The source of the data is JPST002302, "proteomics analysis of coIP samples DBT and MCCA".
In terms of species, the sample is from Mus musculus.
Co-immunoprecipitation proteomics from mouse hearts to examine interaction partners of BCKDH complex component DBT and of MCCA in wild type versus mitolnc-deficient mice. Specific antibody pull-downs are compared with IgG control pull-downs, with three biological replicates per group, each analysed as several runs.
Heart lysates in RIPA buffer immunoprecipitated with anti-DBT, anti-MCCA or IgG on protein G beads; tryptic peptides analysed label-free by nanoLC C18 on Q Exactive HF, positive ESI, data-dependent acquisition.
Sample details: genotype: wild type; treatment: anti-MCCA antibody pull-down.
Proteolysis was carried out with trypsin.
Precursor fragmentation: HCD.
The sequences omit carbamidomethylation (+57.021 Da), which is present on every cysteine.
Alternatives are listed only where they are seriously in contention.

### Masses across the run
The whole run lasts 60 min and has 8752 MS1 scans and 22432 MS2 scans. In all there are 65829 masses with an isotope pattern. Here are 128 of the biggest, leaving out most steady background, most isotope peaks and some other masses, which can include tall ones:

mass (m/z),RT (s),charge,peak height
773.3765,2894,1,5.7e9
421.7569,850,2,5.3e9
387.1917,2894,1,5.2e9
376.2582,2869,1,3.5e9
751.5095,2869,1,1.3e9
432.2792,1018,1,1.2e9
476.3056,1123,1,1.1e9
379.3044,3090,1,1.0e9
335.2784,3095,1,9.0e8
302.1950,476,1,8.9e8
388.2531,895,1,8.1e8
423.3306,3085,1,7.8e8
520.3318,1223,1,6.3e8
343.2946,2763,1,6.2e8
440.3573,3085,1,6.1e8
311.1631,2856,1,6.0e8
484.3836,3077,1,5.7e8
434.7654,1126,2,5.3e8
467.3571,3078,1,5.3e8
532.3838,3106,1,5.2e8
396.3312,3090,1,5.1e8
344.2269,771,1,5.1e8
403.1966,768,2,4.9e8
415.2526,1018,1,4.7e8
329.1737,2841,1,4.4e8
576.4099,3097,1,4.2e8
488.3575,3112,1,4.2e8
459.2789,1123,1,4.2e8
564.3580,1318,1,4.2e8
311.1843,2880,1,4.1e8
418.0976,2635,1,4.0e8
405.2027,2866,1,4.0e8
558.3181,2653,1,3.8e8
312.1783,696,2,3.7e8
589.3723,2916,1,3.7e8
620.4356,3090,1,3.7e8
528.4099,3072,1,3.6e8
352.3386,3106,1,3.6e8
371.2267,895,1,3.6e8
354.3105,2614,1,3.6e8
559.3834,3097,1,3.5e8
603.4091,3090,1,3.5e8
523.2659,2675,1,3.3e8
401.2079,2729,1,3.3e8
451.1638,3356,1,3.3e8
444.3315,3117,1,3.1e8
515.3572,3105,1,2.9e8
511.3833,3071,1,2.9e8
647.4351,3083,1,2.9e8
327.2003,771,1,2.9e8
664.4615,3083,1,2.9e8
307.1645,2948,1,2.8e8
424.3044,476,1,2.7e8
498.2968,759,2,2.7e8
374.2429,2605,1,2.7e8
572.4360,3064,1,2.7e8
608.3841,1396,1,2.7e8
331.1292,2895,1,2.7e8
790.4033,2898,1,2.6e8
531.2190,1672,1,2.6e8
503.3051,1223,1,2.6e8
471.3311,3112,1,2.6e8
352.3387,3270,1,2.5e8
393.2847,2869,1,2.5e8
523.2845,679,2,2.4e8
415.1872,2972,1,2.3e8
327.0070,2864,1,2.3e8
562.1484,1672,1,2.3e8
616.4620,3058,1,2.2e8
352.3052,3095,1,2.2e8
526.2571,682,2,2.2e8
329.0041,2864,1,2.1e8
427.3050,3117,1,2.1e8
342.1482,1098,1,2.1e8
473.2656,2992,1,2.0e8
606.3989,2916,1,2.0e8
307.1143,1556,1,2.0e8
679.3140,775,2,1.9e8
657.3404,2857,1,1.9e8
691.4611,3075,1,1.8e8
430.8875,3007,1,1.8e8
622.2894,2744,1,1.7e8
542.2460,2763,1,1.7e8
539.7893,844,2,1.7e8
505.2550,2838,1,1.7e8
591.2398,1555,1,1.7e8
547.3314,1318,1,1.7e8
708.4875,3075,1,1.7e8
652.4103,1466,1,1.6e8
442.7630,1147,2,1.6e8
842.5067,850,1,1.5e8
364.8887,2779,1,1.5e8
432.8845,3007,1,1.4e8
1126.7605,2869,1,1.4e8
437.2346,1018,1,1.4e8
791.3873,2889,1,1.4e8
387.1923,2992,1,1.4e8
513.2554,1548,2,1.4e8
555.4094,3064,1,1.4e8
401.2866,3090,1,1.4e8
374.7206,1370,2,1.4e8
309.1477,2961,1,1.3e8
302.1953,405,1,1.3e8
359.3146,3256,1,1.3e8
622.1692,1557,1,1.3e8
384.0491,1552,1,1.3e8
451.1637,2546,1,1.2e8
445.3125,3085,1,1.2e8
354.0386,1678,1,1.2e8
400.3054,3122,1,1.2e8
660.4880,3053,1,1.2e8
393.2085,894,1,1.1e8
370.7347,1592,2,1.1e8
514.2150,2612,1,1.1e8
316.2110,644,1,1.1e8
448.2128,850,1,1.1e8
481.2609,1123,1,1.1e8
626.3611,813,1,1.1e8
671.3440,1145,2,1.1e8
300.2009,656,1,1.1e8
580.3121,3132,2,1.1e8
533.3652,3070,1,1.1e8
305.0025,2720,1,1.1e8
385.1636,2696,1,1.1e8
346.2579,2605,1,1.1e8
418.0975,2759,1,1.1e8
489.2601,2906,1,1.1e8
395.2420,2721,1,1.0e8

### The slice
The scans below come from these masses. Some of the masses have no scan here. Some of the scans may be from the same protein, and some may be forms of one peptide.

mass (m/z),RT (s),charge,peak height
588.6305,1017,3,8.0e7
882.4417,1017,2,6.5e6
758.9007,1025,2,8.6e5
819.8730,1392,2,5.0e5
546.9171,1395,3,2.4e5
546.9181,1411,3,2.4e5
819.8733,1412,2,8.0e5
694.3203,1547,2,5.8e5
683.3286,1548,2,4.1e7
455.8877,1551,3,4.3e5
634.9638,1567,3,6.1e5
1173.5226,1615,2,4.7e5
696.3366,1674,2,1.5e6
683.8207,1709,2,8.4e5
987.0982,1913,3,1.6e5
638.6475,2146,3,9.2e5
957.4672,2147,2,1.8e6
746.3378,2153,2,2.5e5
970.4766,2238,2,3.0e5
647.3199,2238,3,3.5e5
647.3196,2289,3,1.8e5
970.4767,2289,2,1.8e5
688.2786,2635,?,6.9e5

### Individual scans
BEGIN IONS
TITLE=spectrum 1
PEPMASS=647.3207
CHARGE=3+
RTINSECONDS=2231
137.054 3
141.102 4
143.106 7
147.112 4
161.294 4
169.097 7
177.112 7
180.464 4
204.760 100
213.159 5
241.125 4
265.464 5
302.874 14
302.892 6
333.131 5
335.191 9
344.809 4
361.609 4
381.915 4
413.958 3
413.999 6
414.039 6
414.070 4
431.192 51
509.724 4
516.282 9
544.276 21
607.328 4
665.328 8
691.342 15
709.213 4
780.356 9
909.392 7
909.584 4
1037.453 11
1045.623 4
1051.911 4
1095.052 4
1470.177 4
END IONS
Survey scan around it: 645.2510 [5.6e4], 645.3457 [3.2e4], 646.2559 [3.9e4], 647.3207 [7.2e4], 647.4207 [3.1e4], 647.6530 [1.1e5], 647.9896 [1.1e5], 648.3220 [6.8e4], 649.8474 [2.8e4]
Best match: [+26.0157]-AAFDIFVLGAEDGCISTK (strong, 90%)
Assigned peaks:
mz,ion
141.10,a2
147.11,y1
169.10,b2
335.19,y3
431.19,b4
516.28,a5
544.28,b5
665.33,y6
691.34,b6
780.36,y7
909.39,y8
1037.45,y10

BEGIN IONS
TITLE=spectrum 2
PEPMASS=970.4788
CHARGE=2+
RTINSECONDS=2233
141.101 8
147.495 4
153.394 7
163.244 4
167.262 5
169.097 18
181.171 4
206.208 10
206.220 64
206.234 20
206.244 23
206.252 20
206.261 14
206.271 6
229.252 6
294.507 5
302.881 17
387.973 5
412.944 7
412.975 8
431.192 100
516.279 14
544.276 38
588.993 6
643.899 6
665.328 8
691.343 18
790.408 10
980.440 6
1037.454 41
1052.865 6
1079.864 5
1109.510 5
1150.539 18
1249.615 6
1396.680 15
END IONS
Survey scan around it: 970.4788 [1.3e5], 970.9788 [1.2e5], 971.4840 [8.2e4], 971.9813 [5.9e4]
Best match: [+26.0157]-AAFDIFVLGAEDGCISTK (weak, 40%)
Assigned peaks:
mz,ion
141.10,a2
169.10,b2
431.19,b4
516.28,a5
544.28,b5
665.33,y6
691.34,b6
790.41,b7
980.44,y9
1037.45,y10
1150.54,y11
1249.62,y12
1396.68,y13

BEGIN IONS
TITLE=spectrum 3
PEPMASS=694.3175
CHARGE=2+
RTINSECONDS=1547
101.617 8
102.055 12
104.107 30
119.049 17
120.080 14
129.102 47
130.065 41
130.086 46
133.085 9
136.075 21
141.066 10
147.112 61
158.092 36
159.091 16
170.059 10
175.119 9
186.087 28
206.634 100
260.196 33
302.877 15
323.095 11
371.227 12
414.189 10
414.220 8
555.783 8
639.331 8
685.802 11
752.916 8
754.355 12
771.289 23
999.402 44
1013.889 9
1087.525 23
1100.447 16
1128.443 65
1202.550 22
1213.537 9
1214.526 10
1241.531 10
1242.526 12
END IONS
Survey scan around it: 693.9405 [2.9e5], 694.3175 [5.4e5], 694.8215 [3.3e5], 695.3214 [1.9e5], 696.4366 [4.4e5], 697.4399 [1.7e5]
Best match: NADGYIDLDELK, carrying a sodium ion in place of a proton (+21.982 Da) at an undetermined site (strong, 90%)
Assigned peaks:
mz,ion
102.06,immonium E
129.10,y1-H2O
130.09,y1-NH3
136.08,immonium Y
147.11,y1
158.09,a2
186.09,b2
260.20,y2
371.23,y3-H2O
639.33,y5
685.80,prec-NH3²⁺
754.36,y6
999.40,b9
1087.53,y9
1100.45,a10
1128.44,b10
1202.55,y10
1213.54,a11
1241.53,b11
1242.53,b11 iso1

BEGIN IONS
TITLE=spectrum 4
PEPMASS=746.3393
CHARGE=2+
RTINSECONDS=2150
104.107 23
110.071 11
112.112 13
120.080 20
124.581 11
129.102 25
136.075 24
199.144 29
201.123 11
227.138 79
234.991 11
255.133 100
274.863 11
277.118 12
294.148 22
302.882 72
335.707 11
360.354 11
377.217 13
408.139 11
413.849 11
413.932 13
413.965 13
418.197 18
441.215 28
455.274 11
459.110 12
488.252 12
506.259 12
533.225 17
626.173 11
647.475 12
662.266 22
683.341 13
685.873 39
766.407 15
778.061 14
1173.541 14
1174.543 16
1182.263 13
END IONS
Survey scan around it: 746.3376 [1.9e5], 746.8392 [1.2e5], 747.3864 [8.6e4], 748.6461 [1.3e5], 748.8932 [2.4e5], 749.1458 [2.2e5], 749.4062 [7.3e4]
Best match: [+26.0157]-IDYDEFLEFM[+15.9949]K (strong, 90%)
Assigned peaks:
mz,ion
112.11,a1
120.08,immonium F
129.10,y1-H2O
136.08,immonium Y
227.14,a2
255.13,b2
277.12,y2-NH3
294.15,y2
377.22,y3-CH4SO
408.14,int(YDE)
418.20,b3
441.22,y3
506.26,y4-CH4SO
533.23,b4
662.27,b5
683.34,y5
766.41,y6-CH4SO
1173.54,y9-CH4SO
1174.54,y9-CH4SO iso1

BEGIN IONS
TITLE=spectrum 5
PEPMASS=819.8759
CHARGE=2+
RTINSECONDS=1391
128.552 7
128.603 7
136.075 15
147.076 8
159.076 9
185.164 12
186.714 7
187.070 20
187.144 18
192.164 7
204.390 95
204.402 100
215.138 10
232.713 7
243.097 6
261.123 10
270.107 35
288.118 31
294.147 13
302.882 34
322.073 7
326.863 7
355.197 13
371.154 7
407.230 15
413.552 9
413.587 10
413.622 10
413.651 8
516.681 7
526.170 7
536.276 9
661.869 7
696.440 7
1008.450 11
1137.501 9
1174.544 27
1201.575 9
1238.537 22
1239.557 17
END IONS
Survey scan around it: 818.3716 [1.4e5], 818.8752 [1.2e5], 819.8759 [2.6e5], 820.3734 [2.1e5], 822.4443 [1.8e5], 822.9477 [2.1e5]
Best match: GETITEDDIEELM[+15.9949]K (very strong, 99%)
Assigned peaks:
mz,ion
159.08,a2
187.07,b2
270.11,b3-H2O
288.12,b3
294.15,y2
407.23,y3
536.28,y4
1008.45,y8
1137.50,y9
1174.54,y10-CH4SO
1238.54,y10

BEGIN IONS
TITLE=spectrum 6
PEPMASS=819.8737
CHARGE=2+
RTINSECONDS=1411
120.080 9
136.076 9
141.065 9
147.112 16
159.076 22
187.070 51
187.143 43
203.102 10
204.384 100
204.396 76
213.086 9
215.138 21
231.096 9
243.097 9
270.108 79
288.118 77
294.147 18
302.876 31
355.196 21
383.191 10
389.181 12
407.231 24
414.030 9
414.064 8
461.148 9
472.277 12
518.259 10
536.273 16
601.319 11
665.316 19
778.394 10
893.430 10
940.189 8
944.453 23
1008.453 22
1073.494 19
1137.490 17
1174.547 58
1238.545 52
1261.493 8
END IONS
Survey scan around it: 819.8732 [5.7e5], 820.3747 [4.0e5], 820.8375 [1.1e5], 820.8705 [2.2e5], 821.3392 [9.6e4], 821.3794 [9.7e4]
Same precursor as scan 5 and at about the same time. Recurring here: scan 5's b2, b3, y2, y3, y4, y8, y9 and y10.
Best match: GETITEDDIEELM[+15.9949]K (very strong, 99%)
Assigned peaks:
mz,ion
147.11,y1
159.08,a2
187.07,b2
187.14,int(TI-CO)
203.10,int(ET-CO)
213.09,int(ET-H2O)
215.14,int(TI)
231.10,int(ET)
270.11,b3-H2O
288.12,b3
294.15,y2
383.19,b4-H2O
407.23,y3
461.15,int(TEDD)
472.28,y4-CH4SO
518.26,y4-H2O
536.27,y4
601.32,y5-CH4SO
665.32,y5
778.39,y6
893.43,y7
944.45,y8-CH4SO
1008.45,y8
1073.49,y9-CH4SO
1137.49,y9
1174.55,y10-CH4SO
1238.55,y10

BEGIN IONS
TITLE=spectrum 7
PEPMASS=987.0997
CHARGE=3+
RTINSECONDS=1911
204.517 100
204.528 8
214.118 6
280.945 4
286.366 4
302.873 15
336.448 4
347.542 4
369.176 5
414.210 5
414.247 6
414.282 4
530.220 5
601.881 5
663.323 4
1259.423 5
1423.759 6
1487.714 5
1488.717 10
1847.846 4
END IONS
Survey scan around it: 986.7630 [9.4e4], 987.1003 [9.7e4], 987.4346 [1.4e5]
Best match: unknown

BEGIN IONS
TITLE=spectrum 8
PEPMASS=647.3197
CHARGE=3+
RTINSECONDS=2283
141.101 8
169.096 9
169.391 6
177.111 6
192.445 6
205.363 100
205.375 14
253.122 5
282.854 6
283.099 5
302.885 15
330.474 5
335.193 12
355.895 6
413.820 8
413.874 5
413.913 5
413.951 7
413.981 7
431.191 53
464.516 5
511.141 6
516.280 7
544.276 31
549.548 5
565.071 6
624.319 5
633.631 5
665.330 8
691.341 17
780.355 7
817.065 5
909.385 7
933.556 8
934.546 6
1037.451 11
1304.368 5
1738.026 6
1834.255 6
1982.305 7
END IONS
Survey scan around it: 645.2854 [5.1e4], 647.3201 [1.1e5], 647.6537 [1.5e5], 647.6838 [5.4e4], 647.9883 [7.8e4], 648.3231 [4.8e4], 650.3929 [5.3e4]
The same precursor as scan 1. The peaks in common include that scan's b4, b5, b6, y3, y6, y7, y8 and y10.
Best match: [+26.0157]-AAFDIFVLGAEDGCISTK (strong, 90%)
Assigned peaks:
mz,ion
141.10,a2
169.10,b2
335.19,y3
431.19,b4
516.28,a5
544.28,b5
665.33,y6
691.34,b6
780.36,y7
909.39,y8
1037.45,y10

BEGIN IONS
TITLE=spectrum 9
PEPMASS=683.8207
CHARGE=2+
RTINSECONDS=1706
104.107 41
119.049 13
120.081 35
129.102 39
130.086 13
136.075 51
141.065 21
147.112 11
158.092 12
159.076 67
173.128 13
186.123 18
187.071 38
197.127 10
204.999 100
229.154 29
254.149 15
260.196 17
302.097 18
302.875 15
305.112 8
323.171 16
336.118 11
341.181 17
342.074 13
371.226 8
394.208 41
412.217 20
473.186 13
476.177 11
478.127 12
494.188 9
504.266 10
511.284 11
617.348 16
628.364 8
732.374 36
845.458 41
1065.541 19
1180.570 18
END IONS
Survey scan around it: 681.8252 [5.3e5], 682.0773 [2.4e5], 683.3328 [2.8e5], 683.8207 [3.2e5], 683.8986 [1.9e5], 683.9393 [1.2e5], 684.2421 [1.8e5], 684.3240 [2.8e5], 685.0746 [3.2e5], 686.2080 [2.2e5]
Best match: N[+0.9840]ADGYIDLDELK (very strong, 98%)
Assigned peaks:
mz,ion
129.10,y1-H2O
130.09,y1-NH3
136.08,immonium Y
147.11,y1
159.08,a2
187.07,b2
260.20,y2
302.10,b3
336.12,int(DGY)
371.23,y3-H2O
473.19,int(DLDE)
504.27,y4
617.35,y5
732.37,y6
845.46,y7
1065.54,y9
1180.57,y10

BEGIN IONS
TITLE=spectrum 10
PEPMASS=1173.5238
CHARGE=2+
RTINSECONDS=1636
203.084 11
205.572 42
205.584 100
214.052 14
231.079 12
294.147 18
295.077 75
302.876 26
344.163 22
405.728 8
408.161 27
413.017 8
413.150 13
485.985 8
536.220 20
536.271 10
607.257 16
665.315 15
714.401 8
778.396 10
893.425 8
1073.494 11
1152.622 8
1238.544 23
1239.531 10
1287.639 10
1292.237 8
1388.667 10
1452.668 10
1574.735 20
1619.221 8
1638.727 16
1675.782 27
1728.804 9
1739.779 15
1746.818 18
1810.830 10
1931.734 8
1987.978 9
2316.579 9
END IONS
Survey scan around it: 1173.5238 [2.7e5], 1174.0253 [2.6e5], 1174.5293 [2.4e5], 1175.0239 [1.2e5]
Best match: M[+31.9898]MLQATGETITEDDIEELM[+15.9949]K (weak, 45%) / MM[+31.9898]LQATGETITEDDIEELM[+15.9949]K (weak, 40%)
Assigned peaks (top candidate):
mz,ion
294.15,y2
295.08,b2
408.16,b3
536.22,b4
536.27,y4
607.26,b5
665.32,y5
714.40,y6-CH4SO
778.40,y6
893.43,y7
1073.49,y9-CH4SO
1238.54,y10
1388.67,y12-CH4SO
1452.67,y12
1574.74,y14-CH4SO
1638.73,y14
1675.78,y15-CH4SO
1739.78,y15
1746.82,y16-CH4SO
1810.83,y16

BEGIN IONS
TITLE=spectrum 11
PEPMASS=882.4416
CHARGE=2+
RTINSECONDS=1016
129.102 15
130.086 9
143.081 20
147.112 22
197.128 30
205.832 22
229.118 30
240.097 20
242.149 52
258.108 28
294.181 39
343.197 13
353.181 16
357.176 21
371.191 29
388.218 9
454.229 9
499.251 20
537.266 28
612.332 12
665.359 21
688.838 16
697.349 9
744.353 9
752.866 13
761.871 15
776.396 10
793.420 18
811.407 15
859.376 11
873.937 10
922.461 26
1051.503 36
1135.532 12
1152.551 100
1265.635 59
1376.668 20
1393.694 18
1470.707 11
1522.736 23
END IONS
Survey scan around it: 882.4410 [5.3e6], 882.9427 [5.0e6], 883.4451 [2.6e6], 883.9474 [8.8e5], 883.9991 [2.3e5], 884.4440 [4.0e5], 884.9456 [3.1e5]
Best match: AAVEQLTEEQKNEFK (very strong, 99%)
Assigned peaks:
mz,ion
129.10,y1-H2O
130.09,y1-NH3
143.08,b2
147.11,y1
229.12,int(VE)
240.10,int(EQ-H2O)
242.15,b3
258.11,int(EQ)
294.18,y2
343.20,a4
353.18,b4-H2O
357.18,int(VEQ)
371.19,b4
499.25,b5
537.27,y4
612.33,b6
665.36,y5
688.84,y11-NH3²⁺
697.35,y11²⁺
752.87,y12-H2O²⁺
761.87,y12²⁺
776.40,y6-NH3
793.42,y6
811.41,y13²⁺
873.94,prec-NH3²⁺
922.46,y7
1051.50,y8
1135.53,y9-NH3
1152.55,y9
1265.64,y10
1376.67,y11-NH3
1393.69,y11
1470.71,b13
1522.74,y12

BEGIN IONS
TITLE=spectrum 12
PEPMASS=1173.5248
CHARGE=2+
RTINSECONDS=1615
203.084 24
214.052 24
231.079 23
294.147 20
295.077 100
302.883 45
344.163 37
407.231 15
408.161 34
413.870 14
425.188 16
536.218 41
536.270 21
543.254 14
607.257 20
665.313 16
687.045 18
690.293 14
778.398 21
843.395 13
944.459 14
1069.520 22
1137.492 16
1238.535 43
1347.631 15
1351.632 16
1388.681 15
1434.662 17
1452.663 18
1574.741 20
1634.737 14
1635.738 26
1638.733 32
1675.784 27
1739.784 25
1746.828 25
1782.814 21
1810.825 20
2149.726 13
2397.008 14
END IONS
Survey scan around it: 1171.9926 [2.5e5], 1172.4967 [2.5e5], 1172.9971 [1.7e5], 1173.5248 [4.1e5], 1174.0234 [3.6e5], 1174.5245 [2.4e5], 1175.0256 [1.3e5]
Best match: MM[+31.9898]LQATGETITEDDIEELM[+15.9949]K (weak, 45%) / M[+31.9898]MLQATGETITEDDIEELM[+15.9949]K (weak, 45%)
Assigned peaks (top candidate):
mz,ion
294.15,y2
295.08,b2
407.23,y3
408.16,b3
536.22,b4
536.27,y4
607.26,b5
665.31,y5
690.29,b6-H2O
778.40,y6
944.46,y8-CH4SO
1137.49,y9
1238.54,y10
1351.63,y11
1388.68,y12-CH4SO
1434.66,y12-H2O
1452.66,y12
1574.74,y14-CH4SO
1638.73,y14
1675.78,y15-CH4SO
1739.78,y15
1746.83,y16-CH4SO
1810.83,y16

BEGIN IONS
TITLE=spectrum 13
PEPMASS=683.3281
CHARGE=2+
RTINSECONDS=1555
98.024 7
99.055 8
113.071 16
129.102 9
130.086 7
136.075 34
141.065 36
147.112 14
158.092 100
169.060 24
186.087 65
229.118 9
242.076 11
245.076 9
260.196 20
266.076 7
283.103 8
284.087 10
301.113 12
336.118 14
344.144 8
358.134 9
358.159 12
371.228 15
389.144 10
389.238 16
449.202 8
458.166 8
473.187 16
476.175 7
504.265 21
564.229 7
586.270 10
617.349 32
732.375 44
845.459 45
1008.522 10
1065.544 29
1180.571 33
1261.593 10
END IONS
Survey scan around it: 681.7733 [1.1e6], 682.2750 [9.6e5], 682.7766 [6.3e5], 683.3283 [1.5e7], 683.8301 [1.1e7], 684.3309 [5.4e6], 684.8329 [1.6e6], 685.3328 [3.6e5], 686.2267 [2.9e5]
Compared with scan 9, this peptide measures about 0.99 Da lighter. The peaks in common include that scan's y1, y2, y4, y5, y6, y7, y9 and y10. Moved by the same mass: scan 9's b2 to 186.09, b3 to 301.11.
Best match: NADGYIDLDELK (very strong, 99%)
Assigned peaks:
mz,ion
129.10,y1-H2O
130.09,y1-NH3
136.08,immonium Y
147.11,y1
158.09,a2
169.06,b2-NH3
186.09,b2
229.12,int(ID)
245.08,int(DE)
260.20,y2
283.10,b3-H2O
284.09,b3-NH3
301.11,b3
336.12,int(DGY)
344.14,int(DLD)
358.13,b4
358.16,int(LDE)
371.23,y3-H2O
389.24,y3
449.20,int(DGYI)
473.19,int(DLDE)
504.27,y4
617.35,y5
732.38,y6
845.46,y7
1008.52,y8
1065.54,y9
1180.57,y10

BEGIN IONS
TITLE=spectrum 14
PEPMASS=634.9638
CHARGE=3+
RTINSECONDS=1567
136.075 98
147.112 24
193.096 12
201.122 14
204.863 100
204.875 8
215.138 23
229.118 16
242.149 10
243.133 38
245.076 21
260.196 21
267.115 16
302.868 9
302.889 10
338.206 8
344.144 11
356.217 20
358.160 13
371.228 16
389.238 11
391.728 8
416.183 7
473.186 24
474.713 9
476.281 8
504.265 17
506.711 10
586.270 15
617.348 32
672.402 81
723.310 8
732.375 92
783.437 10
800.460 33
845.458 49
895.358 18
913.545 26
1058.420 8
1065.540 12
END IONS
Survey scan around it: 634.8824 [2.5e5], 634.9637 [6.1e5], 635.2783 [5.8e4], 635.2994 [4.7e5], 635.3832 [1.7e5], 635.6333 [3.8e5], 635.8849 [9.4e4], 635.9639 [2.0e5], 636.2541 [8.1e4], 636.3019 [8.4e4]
Relative to scan 13, this peptide measures about 537.23 Da heavier. The peaks in common include that scan's y1, y2, y3, y4, y5, y6, y7 and y9. Moved by the same mass: that scan's b2 to 723.31 (b6 here), b4 to 895.36 (b8 here).
Best match: M[+15.9949]FDKNADGYIDLDELK (very strong, 99%)
Assigned peaks:
mz,ion
136.08,immonium Y
147.11,y1
201.12,int(ID-CO)
215.14,int(EL-CO)
229.12,int(ID)
243.13,int(EL)
245.08,int(DE)
260.20,y2
267.12,a2
344.14,int(DLD)
358.16,int(LDE)
371.23,y3-H2O
389.24,y3
473.19,int(DLDE)
504.27,y4
617.35,y5
723.31,b6
732.38,y6
845.46,y7
895.36,b8
1058.42,b9
1065.54,y9

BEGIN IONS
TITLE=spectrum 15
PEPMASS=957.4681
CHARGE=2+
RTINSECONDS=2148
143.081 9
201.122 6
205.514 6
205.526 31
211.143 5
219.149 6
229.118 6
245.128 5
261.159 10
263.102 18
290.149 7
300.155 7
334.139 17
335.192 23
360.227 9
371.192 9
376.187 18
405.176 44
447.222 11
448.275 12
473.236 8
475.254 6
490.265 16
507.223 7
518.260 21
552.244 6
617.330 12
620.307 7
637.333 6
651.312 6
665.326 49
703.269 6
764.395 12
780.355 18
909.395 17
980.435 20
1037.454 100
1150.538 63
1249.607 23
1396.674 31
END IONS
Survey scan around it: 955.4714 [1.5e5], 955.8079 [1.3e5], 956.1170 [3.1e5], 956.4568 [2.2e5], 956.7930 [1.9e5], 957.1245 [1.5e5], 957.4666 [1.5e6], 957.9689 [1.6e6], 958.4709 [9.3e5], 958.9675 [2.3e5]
Against scan 8, the neutral mass is about 26.02 Da lighter. The peaks in common include scan 8's y3, y7, y8 and y10. Moved by the same mass: that scan's b2 to 143.08, b4 to 405.18, b5 to 518.26, b6 to 665.33.
Best match: AAFDIFVLGAEDGCISTK (very strong, 99%)
Assigned peaks:
mz,ion
143.08,b2
201.12,int(IS)
229.12,int(DI)
261.16,int(IF)
263.10,int(FD)
290.15,b3
334.14,int(AFD)
335.19,y3
360.23,int(IFV)
371.19,int(LGAE)
376.19,int(FDI)
405.18,b4
447.22,int(AFDI)
448.28,y4
475.25,int(DIFV)
490.27,a5
518.26,b5
637.33,a6
665.33,b6
764.40,b7
780.36,y7
909.40,y8
980.44,y9
1037.45,y10
1150.54,y11
1249.61,b12
1396.67,y13

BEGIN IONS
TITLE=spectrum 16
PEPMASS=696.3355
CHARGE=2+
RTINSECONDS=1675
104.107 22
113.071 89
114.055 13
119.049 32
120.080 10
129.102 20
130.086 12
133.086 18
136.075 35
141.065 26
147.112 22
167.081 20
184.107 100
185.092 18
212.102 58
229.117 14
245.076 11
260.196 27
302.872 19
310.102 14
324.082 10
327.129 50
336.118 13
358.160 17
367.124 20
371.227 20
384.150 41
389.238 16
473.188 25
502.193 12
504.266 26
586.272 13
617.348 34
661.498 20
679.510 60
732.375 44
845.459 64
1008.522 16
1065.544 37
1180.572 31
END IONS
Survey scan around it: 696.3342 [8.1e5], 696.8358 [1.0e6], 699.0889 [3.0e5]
Against scan 13, the neutral mass is about 26.01 Da heavier. The peaks in common include that scan's y3, y4, y5, y6, y7, y8, y9 and y10. Shifted by that mass: that scan's b2 to 212.10, b3 to 327.13, b4 to 384.15.
Best match: [+26.0157]-NADGYIDLDELK (strong, 85%)
Assigned peaks:
mz,ion
113.07,a1
129.10,y1-H2O
130.09,y1-NH3
136.08,immonium Y
141.07,b1
147.11,y1
184.11,a2
212.10,b2
229.12,int(ID)
245.08,int(DE)
260.20,y2
310.10,b3-NH3
327.13,b3
336.12,int(DGY)
358.16,int(LDE)
367.12,b4-NH3
371.23,y3-H2O
384.15,b4
389.24,y3
473.19,int(DLDE)
504.27,y4
617.35,y5
732.38,y6
845.46,y7
1008.52,y8
1065.54,y9
1180.57,y10

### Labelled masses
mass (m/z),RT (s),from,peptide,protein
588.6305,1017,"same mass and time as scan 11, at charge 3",AAVEQLTEEQKNEFK,Tnnc1
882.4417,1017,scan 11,AAVEQLTEEQKNEFK,Tnnc1
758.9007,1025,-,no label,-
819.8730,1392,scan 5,GETITEDDIEELM[+15.9949]K,Tnnc1
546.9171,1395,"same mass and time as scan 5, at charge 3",GETITEDDIEELM[+15.9949]K,Tnnc1
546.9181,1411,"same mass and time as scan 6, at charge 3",GETITEDDIEELM[+15.9949]K,Tnnc1
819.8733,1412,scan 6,GETITEDDIEELM[+15.9949]K,Tnnc1
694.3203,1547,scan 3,NADGYIDLDELK with a sodium ion in place of a proton (+21.982 Da); the site is not settled,Tnnc1
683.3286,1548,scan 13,NADGYIDLDELK,Tnnc1
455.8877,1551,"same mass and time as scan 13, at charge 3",NADGYIDLDELK,Tnnc1
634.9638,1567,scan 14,M[+15.9949]FDKNADGYIDLDELK,Tnnc1
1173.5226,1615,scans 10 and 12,M[+31.9898]MLQATGETITEDDIEELM[+15.9949]K (site uncertain),Tnnc1
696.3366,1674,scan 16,[+26.0157]-NADGYIDLDELK,Tnnc1
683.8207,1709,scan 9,N[+0.9840]ADGYIDLDELK,Tnnc1
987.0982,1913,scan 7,no label,-
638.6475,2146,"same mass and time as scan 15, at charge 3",AAFDIFVLGAEDGCISTK,Tnnc1
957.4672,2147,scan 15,AAFDIFVLGAEDGCISTK,Tnnc1
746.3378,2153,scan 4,[+26.0157]-IDYDEFLEFM[+15.9949]K,Tnnc1
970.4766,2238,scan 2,[+26.0157]-AAFDIFVLGAEDGCISTK (only a guess),"Tnnc1, if the peptide is right"
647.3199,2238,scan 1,[+26.0157]-AAFDIFVLGAEDGCISTK,Tnnc1
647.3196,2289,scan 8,[+26.0157]-AAFDIFVLGAEDGCISTK,Tnnc1
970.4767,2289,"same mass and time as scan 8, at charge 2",[+26.0157]-AAFDIFVLGAEDGCISTK,Tnnc1
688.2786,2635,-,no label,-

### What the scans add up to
- Scans 1, 3, 4, 5, 6, 8, 9, 10, 11, 12, 13, 14, 15 and 16: 7 peptides of Troponin C, slow skeletal and cardiac muscles (Tnnc1, P19123). These scans cover residues 7-39, 103-138 and 148-158 of its 161 residues. Scan 2 may belong here too.